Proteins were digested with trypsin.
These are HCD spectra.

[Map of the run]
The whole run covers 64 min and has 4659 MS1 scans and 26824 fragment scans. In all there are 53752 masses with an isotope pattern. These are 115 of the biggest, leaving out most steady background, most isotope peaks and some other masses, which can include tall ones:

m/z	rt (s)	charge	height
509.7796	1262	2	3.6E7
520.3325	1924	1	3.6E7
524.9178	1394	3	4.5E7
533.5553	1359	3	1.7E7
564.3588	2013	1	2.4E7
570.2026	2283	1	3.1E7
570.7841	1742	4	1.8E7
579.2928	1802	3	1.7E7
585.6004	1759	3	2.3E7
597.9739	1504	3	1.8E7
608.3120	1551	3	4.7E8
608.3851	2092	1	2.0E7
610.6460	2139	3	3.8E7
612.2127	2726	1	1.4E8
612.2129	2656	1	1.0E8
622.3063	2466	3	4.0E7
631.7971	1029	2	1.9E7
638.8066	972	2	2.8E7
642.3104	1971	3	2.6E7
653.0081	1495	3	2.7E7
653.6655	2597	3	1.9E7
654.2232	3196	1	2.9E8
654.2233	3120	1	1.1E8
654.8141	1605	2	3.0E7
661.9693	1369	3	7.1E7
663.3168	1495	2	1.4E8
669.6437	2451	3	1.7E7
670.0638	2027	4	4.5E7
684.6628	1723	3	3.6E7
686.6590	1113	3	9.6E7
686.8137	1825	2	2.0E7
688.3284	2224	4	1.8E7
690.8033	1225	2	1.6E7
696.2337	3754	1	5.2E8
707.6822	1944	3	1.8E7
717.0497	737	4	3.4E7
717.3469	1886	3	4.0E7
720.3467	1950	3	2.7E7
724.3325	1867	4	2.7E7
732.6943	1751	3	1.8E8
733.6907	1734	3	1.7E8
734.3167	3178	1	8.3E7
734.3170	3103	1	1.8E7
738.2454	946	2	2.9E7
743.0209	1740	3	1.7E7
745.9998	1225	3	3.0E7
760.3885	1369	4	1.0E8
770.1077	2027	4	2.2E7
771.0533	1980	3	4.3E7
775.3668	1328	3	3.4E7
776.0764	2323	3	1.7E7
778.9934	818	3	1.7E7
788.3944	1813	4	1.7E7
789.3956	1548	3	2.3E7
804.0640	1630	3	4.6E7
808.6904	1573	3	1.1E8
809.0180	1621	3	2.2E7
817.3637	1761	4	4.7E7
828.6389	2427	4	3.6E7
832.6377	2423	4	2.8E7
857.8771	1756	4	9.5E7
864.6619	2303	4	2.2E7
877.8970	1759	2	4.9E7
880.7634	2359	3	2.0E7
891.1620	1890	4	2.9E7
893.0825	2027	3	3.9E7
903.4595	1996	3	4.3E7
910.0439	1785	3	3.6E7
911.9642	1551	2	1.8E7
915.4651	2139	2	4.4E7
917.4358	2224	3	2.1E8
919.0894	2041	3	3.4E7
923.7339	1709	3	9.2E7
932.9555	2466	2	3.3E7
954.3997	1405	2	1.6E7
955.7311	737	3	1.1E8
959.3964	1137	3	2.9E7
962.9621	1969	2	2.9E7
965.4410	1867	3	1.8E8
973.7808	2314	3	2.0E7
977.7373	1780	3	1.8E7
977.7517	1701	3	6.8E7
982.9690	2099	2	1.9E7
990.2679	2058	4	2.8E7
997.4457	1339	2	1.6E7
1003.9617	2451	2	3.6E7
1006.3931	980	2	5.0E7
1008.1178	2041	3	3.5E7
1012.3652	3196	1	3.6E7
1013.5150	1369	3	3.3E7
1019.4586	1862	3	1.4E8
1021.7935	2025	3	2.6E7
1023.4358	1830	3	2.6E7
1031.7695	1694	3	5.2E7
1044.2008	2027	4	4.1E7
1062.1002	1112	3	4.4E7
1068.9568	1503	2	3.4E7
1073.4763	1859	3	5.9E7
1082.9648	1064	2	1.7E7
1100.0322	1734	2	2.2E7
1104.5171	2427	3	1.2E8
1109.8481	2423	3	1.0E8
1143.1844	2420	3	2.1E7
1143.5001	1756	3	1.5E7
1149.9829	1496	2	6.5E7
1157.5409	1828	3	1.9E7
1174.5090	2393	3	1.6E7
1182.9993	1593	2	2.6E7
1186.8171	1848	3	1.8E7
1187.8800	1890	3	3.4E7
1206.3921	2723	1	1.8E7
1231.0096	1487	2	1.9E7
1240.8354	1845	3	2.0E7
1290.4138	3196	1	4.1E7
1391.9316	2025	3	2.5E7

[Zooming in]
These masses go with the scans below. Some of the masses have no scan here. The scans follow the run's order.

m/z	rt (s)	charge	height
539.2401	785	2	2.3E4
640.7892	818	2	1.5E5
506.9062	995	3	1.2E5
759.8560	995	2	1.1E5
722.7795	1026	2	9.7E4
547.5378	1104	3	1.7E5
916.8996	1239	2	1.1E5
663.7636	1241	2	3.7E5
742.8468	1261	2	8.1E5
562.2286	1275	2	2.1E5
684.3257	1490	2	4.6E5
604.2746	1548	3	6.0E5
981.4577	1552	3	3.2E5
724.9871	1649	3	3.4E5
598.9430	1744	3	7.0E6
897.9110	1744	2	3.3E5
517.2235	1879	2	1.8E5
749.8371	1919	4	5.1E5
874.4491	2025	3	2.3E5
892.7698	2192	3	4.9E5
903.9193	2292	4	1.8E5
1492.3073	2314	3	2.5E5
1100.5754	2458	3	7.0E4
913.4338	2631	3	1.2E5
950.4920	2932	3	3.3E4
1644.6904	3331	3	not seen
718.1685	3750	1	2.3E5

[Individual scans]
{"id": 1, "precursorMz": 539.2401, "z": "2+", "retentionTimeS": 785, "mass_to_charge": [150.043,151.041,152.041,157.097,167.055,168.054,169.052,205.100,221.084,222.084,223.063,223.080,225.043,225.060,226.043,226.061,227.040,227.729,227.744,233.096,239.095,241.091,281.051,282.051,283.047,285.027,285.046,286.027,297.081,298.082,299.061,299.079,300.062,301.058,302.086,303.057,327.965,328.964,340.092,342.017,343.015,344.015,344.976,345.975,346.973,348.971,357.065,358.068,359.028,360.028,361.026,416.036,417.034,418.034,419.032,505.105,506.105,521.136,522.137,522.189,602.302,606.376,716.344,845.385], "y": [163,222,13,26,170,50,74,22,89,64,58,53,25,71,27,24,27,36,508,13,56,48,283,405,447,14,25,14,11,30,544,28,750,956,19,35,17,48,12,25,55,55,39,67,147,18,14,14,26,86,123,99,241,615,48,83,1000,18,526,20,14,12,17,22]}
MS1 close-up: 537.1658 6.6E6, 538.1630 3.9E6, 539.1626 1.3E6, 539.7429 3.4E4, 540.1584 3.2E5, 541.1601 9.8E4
Matches:
1) TMENQGNQR, strong
Matched peaks: [(602.302, "y5"), (716.344, "y6"), (845.385, "y7"), (233.096, "b2"), (205.100, "a2")]

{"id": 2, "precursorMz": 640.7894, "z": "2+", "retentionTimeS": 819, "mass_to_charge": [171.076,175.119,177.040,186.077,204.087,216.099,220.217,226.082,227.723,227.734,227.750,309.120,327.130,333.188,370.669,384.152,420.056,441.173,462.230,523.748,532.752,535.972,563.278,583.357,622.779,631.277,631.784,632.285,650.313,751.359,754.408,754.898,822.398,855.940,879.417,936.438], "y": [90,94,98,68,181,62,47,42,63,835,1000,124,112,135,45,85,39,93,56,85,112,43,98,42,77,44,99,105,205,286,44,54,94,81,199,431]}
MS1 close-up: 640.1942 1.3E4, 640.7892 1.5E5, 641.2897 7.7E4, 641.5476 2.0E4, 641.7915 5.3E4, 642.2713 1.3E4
Matches:
1) ESQGGATSTEGTR, very strong
Matched peaks: [(175.119, "y1"), (333.188, "y3"), (462.230, "y4"), (563.278, "y5"), (650.313, "y6"), (751.359, "y7"), (822.398, "y8"), (879.417, "y9"), (936.438, "y10"), (532.752, "y11^2+"), (523.748, "y11-H2O^2+"), (327.130, "b3-H2O"), (384.152, "b4-H2O"), (441.173, "b5-H2O"), (631.784, "p-H2O^2+"), (216.099, "internal SQ"), (632.285, "p-H2O^2+ 13C")]

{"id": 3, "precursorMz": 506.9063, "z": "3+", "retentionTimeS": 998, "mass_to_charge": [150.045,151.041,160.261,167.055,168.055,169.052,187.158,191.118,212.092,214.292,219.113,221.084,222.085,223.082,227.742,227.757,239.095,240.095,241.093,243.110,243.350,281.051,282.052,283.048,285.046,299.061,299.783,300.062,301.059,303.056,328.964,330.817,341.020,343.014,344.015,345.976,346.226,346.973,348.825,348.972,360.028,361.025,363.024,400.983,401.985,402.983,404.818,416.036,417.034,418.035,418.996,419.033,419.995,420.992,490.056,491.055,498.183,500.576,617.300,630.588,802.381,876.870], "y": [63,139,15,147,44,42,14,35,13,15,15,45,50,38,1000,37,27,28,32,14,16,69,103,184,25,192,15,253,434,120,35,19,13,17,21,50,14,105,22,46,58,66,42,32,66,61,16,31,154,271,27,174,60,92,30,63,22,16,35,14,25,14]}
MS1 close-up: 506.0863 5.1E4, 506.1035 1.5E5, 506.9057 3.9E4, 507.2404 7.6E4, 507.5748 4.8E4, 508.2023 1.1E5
Matches:
1) AFQGQGQGQGQEQR, weak
Matched peaks: [(617.300, "y5"), (802.381, "y7"), (219.113, "b2"), (191.118, "a2")]

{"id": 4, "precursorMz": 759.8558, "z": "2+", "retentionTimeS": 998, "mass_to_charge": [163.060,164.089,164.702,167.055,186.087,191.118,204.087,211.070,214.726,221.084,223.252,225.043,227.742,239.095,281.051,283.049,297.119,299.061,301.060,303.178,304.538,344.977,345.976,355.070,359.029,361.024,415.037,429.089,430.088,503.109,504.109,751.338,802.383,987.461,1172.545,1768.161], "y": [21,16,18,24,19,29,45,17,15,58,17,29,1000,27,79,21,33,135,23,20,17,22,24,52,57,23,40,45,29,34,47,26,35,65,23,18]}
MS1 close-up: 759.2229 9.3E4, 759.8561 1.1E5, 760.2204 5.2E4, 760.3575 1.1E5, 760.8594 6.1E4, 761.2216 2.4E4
Matches:
1) AFQGQGQGQGQEQR, strong
Matched peaks: [(303.178, "y2"), (802.383, "y7"), (987.461, "y9"), (1172.545, "y11"), (191.118, "a2"), (751.338, "p-NH3^2+")]

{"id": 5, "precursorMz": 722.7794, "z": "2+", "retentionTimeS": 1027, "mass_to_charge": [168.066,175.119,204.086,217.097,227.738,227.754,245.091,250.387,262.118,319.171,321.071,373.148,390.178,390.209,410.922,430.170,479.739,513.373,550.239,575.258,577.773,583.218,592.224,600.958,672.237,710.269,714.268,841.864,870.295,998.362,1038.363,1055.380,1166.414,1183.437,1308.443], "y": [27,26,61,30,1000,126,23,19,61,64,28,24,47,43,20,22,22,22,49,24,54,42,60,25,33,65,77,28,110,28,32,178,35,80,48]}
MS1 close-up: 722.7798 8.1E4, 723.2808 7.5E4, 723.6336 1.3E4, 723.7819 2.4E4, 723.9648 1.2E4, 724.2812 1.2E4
Matches:
1) FNQGQC[Carbamidomethyl]C[Carbamidomethyl]C[Carbamidomethyl]AGSR, very strong
Matched peaks: [(175.119, "y1"), (319.171, "y3"), (390.209, "y4"), (550.239, "y5"), (710.269, "y6"), (870.295, "y7"), (998.362, "y8"), (1055.380, "y9"), (1183.437, "y10"), (592.224, "y10^2+"), (262.118, "b2"), (390.178, "b3"), (575.258, "b5"), (1166.414, "y10-NH3"), (583.218, "y10-H2O^2+"), (245.091, "b2-NH3"), (373.148, "b3-NH3"), (430.170, "b4-NH3"), (714.268, "p-NH3^2+"), (321.071, "internal C[Carbamidomethyl]C[Carbamidomethyl]")]

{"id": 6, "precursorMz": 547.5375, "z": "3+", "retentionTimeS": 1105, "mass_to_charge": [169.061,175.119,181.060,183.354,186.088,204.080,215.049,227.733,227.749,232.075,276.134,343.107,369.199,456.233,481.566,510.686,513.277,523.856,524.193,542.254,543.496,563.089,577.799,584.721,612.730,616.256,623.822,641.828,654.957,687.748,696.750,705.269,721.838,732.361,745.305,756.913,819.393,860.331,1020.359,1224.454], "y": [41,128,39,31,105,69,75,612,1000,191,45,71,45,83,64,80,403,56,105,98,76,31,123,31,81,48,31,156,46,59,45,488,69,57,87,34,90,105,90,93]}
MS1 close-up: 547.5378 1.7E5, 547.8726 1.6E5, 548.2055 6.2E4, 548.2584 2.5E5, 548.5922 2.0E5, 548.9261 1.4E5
Matches:
1) AC[Carbamidomethyl]GQGFC[Carbamidomethyl]DEC[Carbamidomethyl]SHGR, very strong
Matched peaks: [(175.119, "y1"), (369.199, "y3"), (456.233, "y4"), (616.256, "y5"), (745.305, "y6"), (860.331, "y7"), (1020.359, "y8"), (510.686, "y8^2+"), (1224.454, "y10"), (612.730, "y10^2+"), (705.269, "y12^2+"), (523.856, "y13^3+"), (232.075, "b2"), (696.750, "y12-NH3^2+"), (204.080, "a2"), (524.193, "y13^3+ 13C")]

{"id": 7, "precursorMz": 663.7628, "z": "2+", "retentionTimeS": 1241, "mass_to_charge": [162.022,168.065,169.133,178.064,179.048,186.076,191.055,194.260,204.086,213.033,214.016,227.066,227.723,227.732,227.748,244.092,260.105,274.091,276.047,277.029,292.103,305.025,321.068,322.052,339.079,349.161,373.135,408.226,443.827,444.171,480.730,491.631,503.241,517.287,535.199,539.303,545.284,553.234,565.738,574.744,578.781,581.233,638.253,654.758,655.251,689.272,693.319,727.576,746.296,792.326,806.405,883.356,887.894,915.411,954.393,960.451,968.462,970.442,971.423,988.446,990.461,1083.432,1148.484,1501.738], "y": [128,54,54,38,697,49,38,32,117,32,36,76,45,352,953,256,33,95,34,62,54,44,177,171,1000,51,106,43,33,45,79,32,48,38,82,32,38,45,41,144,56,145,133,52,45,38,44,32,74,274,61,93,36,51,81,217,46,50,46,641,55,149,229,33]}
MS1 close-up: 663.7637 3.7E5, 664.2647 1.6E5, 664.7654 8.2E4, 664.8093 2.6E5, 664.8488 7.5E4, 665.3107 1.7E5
Matches:
1) DQEAHGPGPVC[Carbamidomethyl]C[Carbamidomethyl], very strong
Matched peaks: [(179.048, "y1"), (339.079, "y2"), (535.199, "y4"), (689.272, "y6"), (746.296, "y7"), (883.356, "y8"), (954.393, "y9"), (1083.432, "y10"), (244.092, "b2"), (373.135, "b3"), (444.171, "b4"), (581.233, "b5"), (638.253, "b6"), (792.326, "b8"), (988.446, "b10"), (1148.484, "b11"), (574.744, "b11^2+"), (321.068, "y2-H2O"), (227.066, "b2-NH3"), (970.442, "b10-H2O"), (971.423, "b10-NH3"), (565.738, "b11-H2O^2+"), (553.234, "a5"), (960.451, "a10"), (654.758, "p-H2O^2+"), (655.251, "p-NH3^2+"), (260.105, "internal VC[Carbamidomethyl]"), (349.161, "internal HGPG")]

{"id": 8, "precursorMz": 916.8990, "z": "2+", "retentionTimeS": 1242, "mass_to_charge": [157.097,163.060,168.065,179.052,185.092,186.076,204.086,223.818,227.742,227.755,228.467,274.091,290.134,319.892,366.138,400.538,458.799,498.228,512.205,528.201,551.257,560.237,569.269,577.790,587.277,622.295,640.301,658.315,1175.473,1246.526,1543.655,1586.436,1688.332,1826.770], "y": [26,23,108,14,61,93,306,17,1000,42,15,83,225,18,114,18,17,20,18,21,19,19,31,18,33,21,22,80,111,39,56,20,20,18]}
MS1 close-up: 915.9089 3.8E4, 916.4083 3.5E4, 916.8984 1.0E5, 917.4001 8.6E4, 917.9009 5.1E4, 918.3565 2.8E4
Matches:
1) GASASAAAAPDNSNAASEPSS, weak
Matched peaks: [(290.134, "y3"), (1175.473, "y12"), (1246.526, "y13"), (587.277, "b8"), (658.315, "b9"), (1543.655, "b18"), (498.228, "b7-H2O"), (569.269, "b8-H2O"), (640.301, "b9-H2O"), (528.201, "internal PDNSN")]

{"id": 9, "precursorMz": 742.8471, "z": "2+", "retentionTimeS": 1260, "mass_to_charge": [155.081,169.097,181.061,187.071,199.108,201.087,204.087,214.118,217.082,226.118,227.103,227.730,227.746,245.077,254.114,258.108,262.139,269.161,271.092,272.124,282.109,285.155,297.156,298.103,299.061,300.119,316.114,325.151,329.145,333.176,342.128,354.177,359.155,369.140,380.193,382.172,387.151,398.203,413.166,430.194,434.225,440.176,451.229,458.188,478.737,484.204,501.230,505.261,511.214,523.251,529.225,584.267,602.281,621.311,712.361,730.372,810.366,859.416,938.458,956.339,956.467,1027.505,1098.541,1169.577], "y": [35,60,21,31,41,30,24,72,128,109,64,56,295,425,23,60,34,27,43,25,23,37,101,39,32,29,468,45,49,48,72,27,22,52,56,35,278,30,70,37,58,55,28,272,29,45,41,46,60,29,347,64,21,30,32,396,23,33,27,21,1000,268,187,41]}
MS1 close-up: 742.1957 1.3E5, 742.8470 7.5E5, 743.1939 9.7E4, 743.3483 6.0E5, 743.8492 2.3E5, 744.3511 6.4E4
Matches:
1) DEAAAAPEPGAATADK, very strong
Matched peaks: [(262.139, "y2"), (333.176, "y3"), (434.225, "y4"), (505.261, "y5"), (730.372, "y8"), (859.416, "y9"), (956.467, "y10"), (478.737, "y10^2+"), (1027.505, "y11"), (1098.541, "y12"), (1169.577, "y13"), (245.077, "b2"), (316.114, "b3"), (387.151, "b4"), (458.188, "b5"), (529.225, "b6"), (712.361, "y8-H2O"), (938.458, "y10-H2O"), (298.103, "b3-H2O"), (369.140, "b4-H2O"), (440.176, "b5-H2O"), (511.214, "b6-H2O"), (217.082, "a2"), (359.155, "a4"), (430.194, "a5"), (501.230, "a6"), (155.081, "internal PG"), (169.097, "internal AP"), (187.071, "internal AD"), (199.108, "internal PE-CO"), (201.087, "internal EA"), (214.118, "internal AAA"), (226.118, "internal PGA"), (227.103, "internal PE"), (254.114, "internal EAA-H2O"), (272.124, "internal EAA"), (285.155, "internal AAAA"), (297.156, "internal PGAA"), (398.203, "internal PGAAT"), (523.251, "internal PEPGAA")]

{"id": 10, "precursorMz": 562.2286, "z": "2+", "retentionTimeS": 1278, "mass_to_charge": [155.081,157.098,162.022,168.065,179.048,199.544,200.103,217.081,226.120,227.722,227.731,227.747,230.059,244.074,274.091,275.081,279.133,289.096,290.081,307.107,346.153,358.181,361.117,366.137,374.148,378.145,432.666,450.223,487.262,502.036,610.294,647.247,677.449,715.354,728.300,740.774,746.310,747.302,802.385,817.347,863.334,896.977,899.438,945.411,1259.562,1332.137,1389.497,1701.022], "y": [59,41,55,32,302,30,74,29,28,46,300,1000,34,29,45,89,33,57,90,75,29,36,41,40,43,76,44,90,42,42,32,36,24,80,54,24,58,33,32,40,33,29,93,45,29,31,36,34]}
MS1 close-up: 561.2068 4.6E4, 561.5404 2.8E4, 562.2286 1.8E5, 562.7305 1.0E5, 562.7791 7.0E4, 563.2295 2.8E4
Matches:
1) C[Carbamidomethyl]NVSEGVAQC[Carbamidomethyl], very strong
Matched peaks: [(179.048, "y1"), (307.107, "y2"), (378.145, "y3"), (275.081, "b2"), (374.148, "b3"), (647.247, "b6"), (746.310, "b7"), (817.347, "b8"), (945.411, "b9"), (289.096, "y2-H2O"), (290.081, "y2-NH3"), (361.117, "y3-NH3"), (728.300, "b7-H2O"), (346.153, "a3")]

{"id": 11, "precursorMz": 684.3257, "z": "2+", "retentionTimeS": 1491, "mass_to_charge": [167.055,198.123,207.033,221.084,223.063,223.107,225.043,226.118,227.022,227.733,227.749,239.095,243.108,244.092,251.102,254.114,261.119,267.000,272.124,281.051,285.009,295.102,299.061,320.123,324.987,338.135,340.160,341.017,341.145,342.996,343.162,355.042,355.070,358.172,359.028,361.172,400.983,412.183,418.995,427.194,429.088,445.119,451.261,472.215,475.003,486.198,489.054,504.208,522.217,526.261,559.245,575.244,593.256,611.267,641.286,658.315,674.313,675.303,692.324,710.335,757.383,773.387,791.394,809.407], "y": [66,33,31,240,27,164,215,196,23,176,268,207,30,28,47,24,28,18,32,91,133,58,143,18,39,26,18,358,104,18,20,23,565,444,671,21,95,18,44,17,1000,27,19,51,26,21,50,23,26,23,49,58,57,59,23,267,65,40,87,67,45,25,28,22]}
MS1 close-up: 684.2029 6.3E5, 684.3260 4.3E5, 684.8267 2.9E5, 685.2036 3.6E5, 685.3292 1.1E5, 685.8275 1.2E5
Matches:
1) SYSTTAVVSNPQN, very strong
Matched peaks: [(261.119, "y2"), (358.172, "y3"), (472.215, "y4"), (559.245, "y5"), (658.315, "y6"), (757.383, "y7"), (251.102, "b2"), (338.135, "b3"), (611.267, "b6"), (710.335, "b7"), (809.407, "b8"), (243.108, "y2-H2O"), (244.092, "y2-NH3"), (340.160, "y3-H2O"), (341.145, "y3-NH3"), (641.286, "y6-NH3"), (320.123, "b3-H2O"), (522.217, "b5-H2O"), (593.256, "b6-H2O"), (692.324, "b7-H2O"), (791.394, "b8-H2O"), (223.107, "a2"), (361.172, "internal STTA"), (427.194, "internal SNPQ")]

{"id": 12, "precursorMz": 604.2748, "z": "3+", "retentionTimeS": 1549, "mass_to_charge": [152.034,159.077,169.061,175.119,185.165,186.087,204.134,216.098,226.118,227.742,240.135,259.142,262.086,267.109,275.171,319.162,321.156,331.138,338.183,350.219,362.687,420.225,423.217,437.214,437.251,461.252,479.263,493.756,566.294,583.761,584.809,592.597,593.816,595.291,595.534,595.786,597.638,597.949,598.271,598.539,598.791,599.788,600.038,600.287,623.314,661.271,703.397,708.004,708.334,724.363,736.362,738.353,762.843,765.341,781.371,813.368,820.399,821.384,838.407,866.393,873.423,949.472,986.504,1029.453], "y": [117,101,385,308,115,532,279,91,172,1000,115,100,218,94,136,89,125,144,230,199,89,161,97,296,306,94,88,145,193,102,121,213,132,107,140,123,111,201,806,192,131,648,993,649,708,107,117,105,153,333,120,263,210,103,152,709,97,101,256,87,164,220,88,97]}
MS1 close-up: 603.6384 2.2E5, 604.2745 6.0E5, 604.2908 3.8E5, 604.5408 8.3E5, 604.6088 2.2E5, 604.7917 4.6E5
Matches:
1) GQTC[Carbamidomethyl]VVHYTGM[Oxidation]LEDGK, very strong
Matched peaks: [(204.134, "y2"), (319.162, "y3"), (765.341, "y7"), (866.393, "y8"), (1029.453, "y9"), (583.761, "y10^2+"), (762.843, "y13^2+"), (813.368, "y14^2+"), (186.087, "b2"), (781.371, "y14-CH4SO^2+"), (169.061, "b2-NH3"), (259.142, "a3"), (598.271, "p-H2O^3+")]
Likely interfering peptide: VLHEAEGHIVTC[Carbamidomethyl]ETNTGEVYR [z=4] - y1 175.119, y2 338.183, b3 350.219, y3 437.251, b4 479.263, y4 566.294, y5 623.314, y6 724.363, b7 736.362, y7 838.407, b8 873.423, b9 986.504

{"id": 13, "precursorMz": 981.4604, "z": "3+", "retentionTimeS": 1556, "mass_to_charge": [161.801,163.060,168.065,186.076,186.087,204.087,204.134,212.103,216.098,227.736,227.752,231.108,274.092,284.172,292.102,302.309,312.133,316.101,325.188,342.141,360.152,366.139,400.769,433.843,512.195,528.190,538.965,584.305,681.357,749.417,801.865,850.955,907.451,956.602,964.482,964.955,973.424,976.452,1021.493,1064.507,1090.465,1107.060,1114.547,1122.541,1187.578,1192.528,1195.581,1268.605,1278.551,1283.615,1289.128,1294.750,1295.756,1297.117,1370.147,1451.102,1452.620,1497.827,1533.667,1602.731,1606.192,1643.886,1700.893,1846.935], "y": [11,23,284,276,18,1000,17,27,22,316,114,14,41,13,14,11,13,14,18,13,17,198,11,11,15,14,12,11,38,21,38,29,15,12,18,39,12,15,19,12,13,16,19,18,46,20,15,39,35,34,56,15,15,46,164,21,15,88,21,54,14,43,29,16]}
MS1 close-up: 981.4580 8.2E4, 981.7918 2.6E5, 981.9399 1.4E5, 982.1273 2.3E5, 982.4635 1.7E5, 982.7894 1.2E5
Matches: unidentified
Part of the spectrum fits: GPGAAAGGGSGPGVAGAGNAGC[Carbamidomethyl]TATGGPEPPDAGPK [z=3] - b3 212.103, y6 584.305, y7 681.357, y9 907.451, y11 1021.493, b15 1064.507, y12 1122.541

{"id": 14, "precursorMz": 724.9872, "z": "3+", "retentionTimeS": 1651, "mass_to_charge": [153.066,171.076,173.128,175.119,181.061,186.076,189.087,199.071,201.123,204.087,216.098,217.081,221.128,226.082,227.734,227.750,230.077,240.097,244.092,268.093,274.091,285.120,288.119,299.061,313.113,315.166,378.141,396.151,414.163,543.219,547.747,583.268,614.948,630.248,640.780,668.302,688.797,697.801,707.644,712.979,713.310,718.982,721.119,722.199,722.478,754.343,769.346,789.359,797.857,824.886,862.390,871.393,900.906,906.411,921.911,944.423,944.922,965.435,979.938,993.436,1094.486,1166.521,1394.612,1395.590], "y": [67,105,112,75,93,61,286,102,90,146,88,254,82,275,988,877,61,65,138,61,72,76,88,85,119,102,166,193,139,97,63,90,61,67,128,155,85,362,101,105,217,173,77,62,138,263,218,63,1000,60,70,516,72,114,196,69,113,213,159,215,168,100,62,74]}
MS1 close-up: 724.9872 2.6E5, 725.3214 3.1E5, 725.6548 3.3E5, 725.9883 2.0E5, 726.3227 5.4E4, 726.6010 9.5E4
Matches:
1) ENSTFSINDATSHTSTMSSR, very strong
Matched peaks: [(175.119, "y1"), (668.302, "y6"), (769.346, "y7"), (906.411, "y8"), (993.436, "y9"), (1094.486, "y10"), (547.747, "y10^2+"), (583.268, "y11^2+"), (640.780, "y12^2+"), (1394.612, "y13"), (697.801, "y13^2+"), (754.343, "y14^2+"), (797.857, "y15^2+"), (871.393, "y16^2+"), (921.911, "y17^2+"), (614.948, "y17^3+"), (965.435, "y18^2+"), (244.092, "b2"), (688.797, "y13-H2O^2+"), (862.390, "y16-H2O^2+"), (226.082, "b2-H2O"), (313.113, "b3-H2O"), (414.163, "b4-H2O"), (216.098, "a2"), (718.982, "p-H2O^3+"), (171.076, "internal ST-H2O"), (173.128, "internal SI-CO"), (189.087, "internal ST"), (201.123, "internal SI"), (230.077, "internal ND"), (288.119, "internal DAT"), (315.166, "internal SIN")]

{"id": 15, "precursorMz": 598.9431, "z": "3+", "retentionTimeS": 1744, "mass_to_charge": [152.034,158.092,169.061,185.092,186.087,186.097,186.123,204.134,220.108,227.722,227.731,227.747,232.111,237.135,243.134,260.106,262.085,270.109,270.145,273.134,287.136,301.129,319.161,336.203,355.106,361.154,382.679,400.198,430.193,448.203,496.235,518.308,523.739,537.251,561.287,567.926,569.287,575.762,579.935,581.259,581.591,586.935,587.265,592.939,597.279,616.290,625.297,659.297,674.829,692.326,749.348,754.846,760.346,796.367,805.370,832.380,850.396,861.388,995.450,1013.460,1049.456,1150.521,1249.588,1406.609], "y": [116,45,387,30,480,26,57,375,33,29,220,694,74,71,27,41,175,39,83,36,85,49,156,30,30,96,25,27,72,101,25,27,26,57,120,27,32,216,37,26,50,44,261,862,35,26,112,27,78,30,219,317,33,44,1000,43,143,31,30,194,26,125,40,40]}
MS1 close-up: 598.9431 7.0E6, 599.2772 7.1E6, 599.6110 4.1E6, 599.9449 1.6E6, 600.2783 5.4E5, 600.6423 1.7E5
Against scan 12, the neutral mass is about 16.00 Da lighter. Recurring here: that scan's b2, y2 and y3. Moved by the same mass, divided by the ion's charge: scan 12's y7 to 749.348, y8 to 850.396, y9 to 1013.460, y10^2+ to 575.762, y13^2+ to 754.846.
Matches:
1) GQTC[Carbamidomethyl]VVHYTGMLEDGK, very strong
Matched peaks: [(204.134, "y2"), (319.161, "y3"), (448.203, "y4"), (561.287, "y5"), (692.326, "y6"), (749.348, "y7"), (850.396, "y8"), (1013.460, "y9"), (1150.521, "y10"), (575.762, "y10^2+"), (1249.588, "y11"), (625.297, "y11^2+"), (674.829, "y12^2+"), (754.846, "y13^2+"), (805.370, "y14^2+"), (537.251, "y14^3+"), (579.935, "y15^3+"), (186.087, "b2"), (287.136, "b3"), (523.739, "b9^2+"), (186.123, "y2-H2O"), (430.193, "y4-H2O"), (832.380, "y8-H2O"), (995.450, "y9-H2O"), (616.290, "y11-H2O^2+"), (796.367, "y14-H2O^2+"), (169.061, "b2-NH3"), (270.109, "b3-NH3"), (382.679, "b7-H2O^2+"), (158.092, "a2"), (592.939, "p-H2O^3+"), (232.111, "internal C[Carbamidomethyl]V-CO"), (237.135, "internal VH"), (243.134, "internal LE"), (260.106, "internal C[Carbamidomethyl]V"), (262.085, "internal TC[Carbamidomethyl]"), (273.134, "internal HY-CO"), (301.129, "internal HY"), (336.203, "internal VVH"), (361.154, "internal TC[Carbamidomethyl]V"), (400.198, "internal VHY"), (496.235, "internal C[Carbamidomethyl]VVH")]

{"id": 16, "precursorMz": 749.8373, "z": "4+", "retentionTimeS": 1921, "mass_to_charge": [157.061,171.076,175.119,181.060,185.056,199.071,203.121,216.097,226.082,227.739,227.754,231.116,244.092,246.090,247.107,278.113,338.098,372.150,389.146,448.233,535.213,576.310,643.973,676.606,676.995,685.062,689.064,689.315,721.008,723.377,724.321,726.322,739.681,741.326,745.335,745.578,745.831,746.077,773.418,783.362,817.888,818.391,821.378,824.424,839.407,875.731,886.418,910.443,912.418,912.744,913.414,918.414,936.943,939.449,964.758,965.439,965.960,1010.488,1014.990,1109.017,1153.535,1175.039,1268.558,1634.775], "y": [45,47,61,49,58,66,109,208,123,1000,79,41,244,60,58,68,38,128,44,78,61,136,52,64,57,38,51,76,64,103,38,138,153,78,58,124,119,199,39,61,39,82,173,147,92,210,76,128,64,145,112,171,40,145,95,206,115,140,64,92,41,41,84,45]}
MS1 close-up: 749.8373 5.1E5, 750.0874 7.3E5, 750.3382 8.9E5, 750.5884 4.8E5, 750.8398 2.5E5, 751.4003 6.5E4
Matches:
1) NEQYNMGMVGTHGLETSHADTFGGSISR, very strong
Matched peaks: [(175.119, "y1"), (576.310, "y6"), (723.377, "y7"), (824.424, "y8"), (939.449, "y9"), (1010.488, "y10"), (1634.775, "y16"), (817.888, "y16^2+"), (886.418, "y17^2+"), (936.943, "y18^2+"), (643.973, "y19^3+"), (1014.990, "y20^2+"), (676.995, "y20^3+"), (1109.017, "y22^2+"), (739.681, "y22^3+"), (783.362, "y23^3+"), (821.378, "y24^3+"), (875.731, "y25^3+"), (918.414, "y26^3+"), (689.064, "y26^4+"), (244.092, "b2"), (372.150, "b3"), (535.213, "b4"), (724.321, "y14-NH3^2+"), (226.082, "b2-H2O"), (216.097, "a2"), (745.335, "p-H2O^4+"), (745.578, "p-NH3^4+"), (203.121, "internal MV-CO"), (231.116, "internal MV"), (246.090, "internal NM"), (278.113, "internal YN"), (689.315, "y26^4+ 13C"), (745.831, "p-NH3^4+ 13C"), (746.077, "p-NH3^4+ 13C2")]

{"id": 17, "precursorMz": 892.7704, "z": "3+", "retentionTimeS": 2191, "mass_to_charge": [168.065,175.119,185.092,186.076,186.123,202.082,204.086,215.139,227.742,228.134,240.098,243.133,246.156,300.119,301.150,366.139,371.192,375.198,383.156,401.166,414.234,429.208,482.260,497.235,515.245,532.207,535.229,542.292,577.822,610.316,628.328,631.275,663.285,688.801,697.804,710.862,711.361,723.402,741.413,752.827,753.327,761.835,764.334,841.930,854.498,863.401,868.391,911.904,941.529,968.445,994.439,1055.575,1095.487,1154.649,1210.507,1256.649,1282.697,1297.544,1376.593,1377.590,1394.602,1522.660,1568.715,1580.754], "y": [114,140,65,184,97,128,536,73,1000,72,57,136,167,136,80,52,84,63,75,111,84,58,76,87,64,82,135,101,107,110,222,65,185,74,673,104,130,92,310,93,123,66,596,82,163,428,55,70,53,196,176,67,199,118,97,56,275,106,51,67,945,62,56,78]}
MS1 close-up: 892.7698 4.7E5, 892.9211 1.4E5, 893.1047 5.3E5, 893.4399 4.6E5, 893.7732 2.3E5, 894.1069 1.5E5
Matches:
1) IEQGSLILSNVQPSDTMVTQC[Carbamidomethyl]EAR, very strong
Matched peaks: [(175.119, "y1"), (246.156, "y2"), (375.198, "y3"), (535.229, "y4"), (663.285, "y5"), (764.334, "y6"), (863.401, "y7"), (994.439, "y8"), (1095.487, "y9"), (1210.507, "y10"), (1297.544, "y11"), (1394.602, "y12"), (697.804, "y12^2+"), (1522.660, "y13"), (761.835, "y13^2+"), (868.391, "y15^2+"), (911.904, "y16^2+"), (968.445, "y17^2+"), (243.133, "b2"), (371.192, "b3"), (515.245, "b5"), (628.328, "b6"), (741.413, "b7"), (854.498, "b8"), (941.529, "b9"), (1055.575, "b10"), (1154.649, "b11"), (1282.697, "b12"), (1376.593, "y12-H2O"), (688.801, "y12-H2O^2+"), (752.827, "y13-H2O^2+"), (753.327, "y13-NH3^2+"), (497.235, "b5-H2O"), (610.316, "b6-H2O"), (723.402, "b7-H2O"), (215.139, "a2"), (185.092, "internal PS"), (202.082, "internal SN"), (228.134, "internal VQ"), (300.119, "internal PSD"), (301.150, "internal SNV"), (401.166, "internal PSDT"), (414.234, "internal LSNV"), (429.208, "internal SNVQ"), (532.207, "internal PSDTM"), (631.275, "internal PSDTMV"), (1377.590, "y12-H2O 13C")]

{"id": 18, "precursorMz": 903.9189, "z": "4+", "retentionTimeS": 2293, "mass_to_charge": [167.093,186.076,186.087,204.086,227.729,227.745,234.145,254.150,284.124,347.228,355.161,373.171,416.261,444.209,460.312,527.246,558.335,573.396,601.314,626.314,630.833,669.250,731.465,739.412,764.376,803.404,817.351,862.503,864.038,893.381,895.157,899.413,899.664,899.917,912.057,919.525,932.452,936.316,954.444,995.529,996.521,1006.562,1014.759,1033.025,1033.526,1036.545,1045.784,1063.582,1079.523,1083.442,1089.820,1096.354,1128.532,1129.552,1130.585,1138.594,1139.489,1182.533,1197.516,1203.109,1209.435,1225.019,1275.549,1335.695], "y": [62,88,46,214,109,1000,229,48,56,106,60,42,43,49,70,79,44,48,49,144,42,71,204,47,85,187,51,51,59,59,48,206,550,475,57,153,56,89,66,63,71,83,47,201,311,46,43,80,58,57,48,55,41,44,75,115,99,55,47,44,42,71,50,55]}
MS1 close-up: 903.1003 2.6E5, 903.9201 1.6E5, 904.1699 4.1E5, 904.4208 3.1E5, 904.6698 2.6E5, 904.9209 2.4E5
Matches:
1) KEC[Carbamidomethyl]ENC[Carbamidomethyl]DC[Carbamidomethyl]LQGFQLTH[Carbamidomethyl]SLGGGTGSGMGTLLISK, moderate
Matched peaks: [(234.145, "y2"), (347.228, "y3"), (460.312, "y4"), (573.396, "y5"), (731.465, "y7"), (862.503, "y8"), (919.525, "y9"), (1006.562, "y10"), (1063.582, "y11"), (1335.695, "y15"), (1036.545, "y21^2+"), (1138.594, "y23^2+"), (936.316, "b7"), (1096.354, "b8"), (1209.435, "b9"), (669.250, "b10^2+"), (1139.489, "b18^2+"), (1225.019, "b21^2+"), (1275.549, "b22^2+"), (630.833, "y14-H2O^2+"), (899.413, "p-H2O^4+"), (899.664, "p-NH3^4+"), (899.917, "p-NH3^4+ 13C")]

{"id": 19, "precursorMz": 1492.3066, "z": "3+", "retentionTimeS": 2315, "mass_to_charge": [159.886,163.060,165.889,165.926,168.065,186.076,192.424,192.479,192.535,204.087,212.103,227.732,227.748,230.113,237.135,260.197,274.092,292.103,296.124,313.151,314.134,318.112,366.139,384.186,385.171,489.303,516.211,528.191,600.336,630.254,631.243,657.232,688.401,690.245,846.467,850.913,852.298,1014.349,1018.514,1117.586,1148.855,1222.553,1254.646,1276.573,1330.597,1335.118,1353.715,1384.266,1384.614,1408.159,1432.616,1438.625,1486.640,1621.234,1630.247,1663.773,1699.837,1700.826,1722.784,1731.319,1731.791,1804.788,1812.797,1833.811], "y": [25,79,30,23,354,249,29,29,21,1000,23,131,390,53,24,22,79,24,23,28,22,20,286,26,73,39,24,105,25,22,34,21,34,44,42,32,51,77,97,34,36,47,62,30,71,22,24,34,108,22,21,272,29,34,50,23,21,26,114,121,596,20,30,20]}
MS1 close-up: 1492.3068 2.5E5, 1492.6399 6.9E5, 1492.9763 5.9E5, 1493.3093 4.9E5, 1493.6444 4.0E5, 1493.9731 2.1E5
Matches: unknown

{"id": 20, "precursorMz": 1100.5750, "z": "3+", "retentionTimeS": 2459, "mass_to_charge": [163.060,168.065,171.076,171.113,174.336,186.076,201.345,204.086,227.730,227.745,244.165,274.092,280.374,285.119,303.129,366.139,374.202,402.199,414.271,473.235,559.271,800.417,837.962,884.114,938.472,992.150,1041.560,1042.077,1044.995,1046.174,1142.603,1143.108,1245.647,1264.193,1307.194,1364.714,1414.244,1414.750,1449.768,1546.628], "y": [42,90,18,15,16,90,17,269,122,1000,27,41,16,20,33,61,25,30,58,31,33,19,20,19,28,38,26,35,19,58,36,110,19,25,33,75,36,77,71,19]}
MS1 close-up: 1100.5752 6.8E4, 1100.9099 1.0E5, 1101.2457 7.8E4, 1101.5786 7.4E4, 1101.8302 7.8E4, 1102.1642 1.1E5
Matches:
1) STNVAVDSGGFDELGGLLKPTVASQNQSLPVAK, weak
Matched peaks: [(414.271, "y4"), (1142.603, "y11"), (1307.194, "y26^2+"), (1364.714, "y27^2+"), (1414.244, "y28^2+"), (1449.768, "y29^2+"), (303.129, "b3"), (402.199, "b4"), (473.235, "b5"), (171.076, "b2-H2O"), (285.119, "b3-H2O"), (374.202, "a4"), (1414.750, "y28^2+ 13C")]

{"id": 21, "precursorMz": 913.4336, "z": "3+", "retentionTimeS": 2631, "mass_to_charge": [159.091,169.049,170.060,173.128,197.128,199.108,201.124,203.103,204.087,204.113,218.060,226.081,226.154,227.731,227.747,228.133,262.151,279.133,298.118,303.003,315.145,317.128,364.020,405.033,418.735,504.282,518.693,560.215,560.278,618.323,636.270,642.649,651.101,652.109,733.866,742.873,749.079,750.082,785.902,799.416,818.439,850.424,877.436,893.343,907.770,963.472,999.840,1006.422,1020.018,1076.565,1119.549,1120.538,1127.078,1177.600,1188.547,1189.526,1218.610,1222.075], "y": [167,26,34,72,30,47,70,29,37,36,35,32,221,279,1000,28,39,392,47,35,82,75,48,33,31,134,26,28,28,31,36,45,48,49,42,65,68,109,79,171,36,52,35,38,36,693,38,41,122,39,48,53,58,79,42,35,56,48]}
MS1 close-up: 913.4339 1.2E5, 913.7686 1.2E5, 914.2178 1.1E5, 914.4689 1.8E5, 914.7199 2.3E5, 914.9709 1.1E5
Matches:
1) C[Carbamidomethyl]GVADGEGFLSIWQVNQTASNPKPY, strong
Matched peaks: [(279.133, "y2"), (504.282, "y4"), (618.323, "y5"), (877.436, "y8"), (1119.549, "y10"), (560.278, "y10^2+"), (1218.610, "y11"), (218.060, "b2"), (317.128, "b3"), (560.215, "b6"), (893.343, "b9"), (1006.422, "b10"), (1188.547, "b12-H2O"), (1222.075, "b23-NH3^2+"), (907.770, "p-NH3^3+"), (228.133, "internal GVA"), (159.091, "imm(W)")]

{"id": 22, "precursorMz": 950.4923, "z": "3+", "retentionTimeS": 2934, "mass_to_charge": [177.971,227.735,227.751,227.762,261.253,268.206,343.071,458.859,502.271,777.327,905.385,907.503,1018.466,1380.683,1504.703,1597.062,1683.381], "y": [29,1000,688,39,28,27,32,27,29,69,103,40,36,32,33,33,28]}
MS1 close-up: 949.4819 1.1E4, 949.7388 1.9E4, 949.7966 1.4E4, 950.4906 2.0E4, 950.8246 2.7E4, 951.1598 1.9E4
Matches:
1) MVVTAVGVNSQTGIIFTLLGAGGEEEEK, weak
Matched peaks: [(777.327, "y7"), (905.385, "y9"), (1018.466, "y10"), (502.271, "b5")]

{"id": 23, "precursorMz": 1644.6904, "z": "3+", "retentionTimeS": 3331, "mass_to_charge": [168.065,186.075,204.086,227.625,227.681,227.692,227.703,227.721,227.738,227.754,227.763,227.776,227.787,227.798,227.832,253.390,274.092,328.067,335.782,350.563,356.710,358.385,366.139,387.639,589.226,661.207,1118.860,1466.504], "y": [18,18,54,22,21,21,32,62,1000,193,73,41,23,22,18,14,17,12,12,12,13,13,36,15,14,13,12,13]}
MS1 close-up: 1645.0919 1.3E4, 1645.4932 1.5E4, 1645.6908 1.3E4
Matches: no reliable match

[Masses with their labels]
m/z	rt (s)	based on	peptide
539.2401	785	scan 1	TMENQGNQR
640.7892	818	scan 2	ESQGGATSTEGTR
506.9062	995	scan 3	AFQGQGQGQGQEQR (uncertain)
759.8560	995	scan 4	AFQGQGQGQGQEQR
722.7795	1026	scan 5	FNQGQC[Carbamidomethyl]C[Carbamidomethyl]C[Carbamidomethyl]AGSR
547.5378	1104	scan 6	AC[Carbamidomethyl]GQGFC[Carbamidomethyl]DEC[Carbamidomethyl]SHGR
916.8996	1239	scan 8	GASASAAAAPDNSNAASEPSS (uncertain)
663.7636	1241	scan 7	DQEAHGPGPVC[Carbamidomethyl]C[Carbamidomethyl]
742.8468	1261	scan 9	DEAAAAPEPGAATADK
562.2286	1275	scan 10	C[Carbamidomethyl]NVSEGVAQC[Carbamidomethyl]
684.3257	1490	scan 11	SYSTTAVVSNPQN
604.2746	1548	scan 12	GQTC[Carbamidomethyl]VVHYTGM[Oxidation]LEDGK
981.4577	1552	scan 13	unknown
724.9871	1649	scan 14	ENSTFSINDATSHTSTMSSR
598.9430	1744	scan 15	GQTC[Carbamidomethyl]VVHYTGMLEDGK
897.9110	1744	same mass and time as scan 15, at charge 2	GQTC[Carbamidomethyl]VVHYTGMLEDGK
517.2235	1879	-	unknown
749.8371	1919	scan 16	NEQYNMGMVGTHGLETSHADTFGGSISR
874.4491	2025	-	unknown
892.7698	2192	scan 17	IEQGSLILSNVQPSDTMVTQC[Carbamidomethyl]EAR
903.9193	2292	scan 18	KEC[Carbamidomethyl]ENC[Carbamidomethyl]DC[Carbamidomethyl]LQGFQLTH[Carbamidomethyl]SLGGGTGSGMGTLLISK (uncertain)
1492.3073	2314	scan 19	unknown
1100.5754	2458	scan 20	STNVAVDSGGFDELGGLLKPTVASQNQSLPVAK (uncertain)
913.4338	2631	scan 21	C[Carbamidomethyl]GVADGEGFLSIWQVNQTASNPKPY
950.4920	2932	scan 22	MVVTAVGVNSQTGIIFTLLGAGGEEEEK (uncertain)
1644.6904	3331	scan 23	unknown
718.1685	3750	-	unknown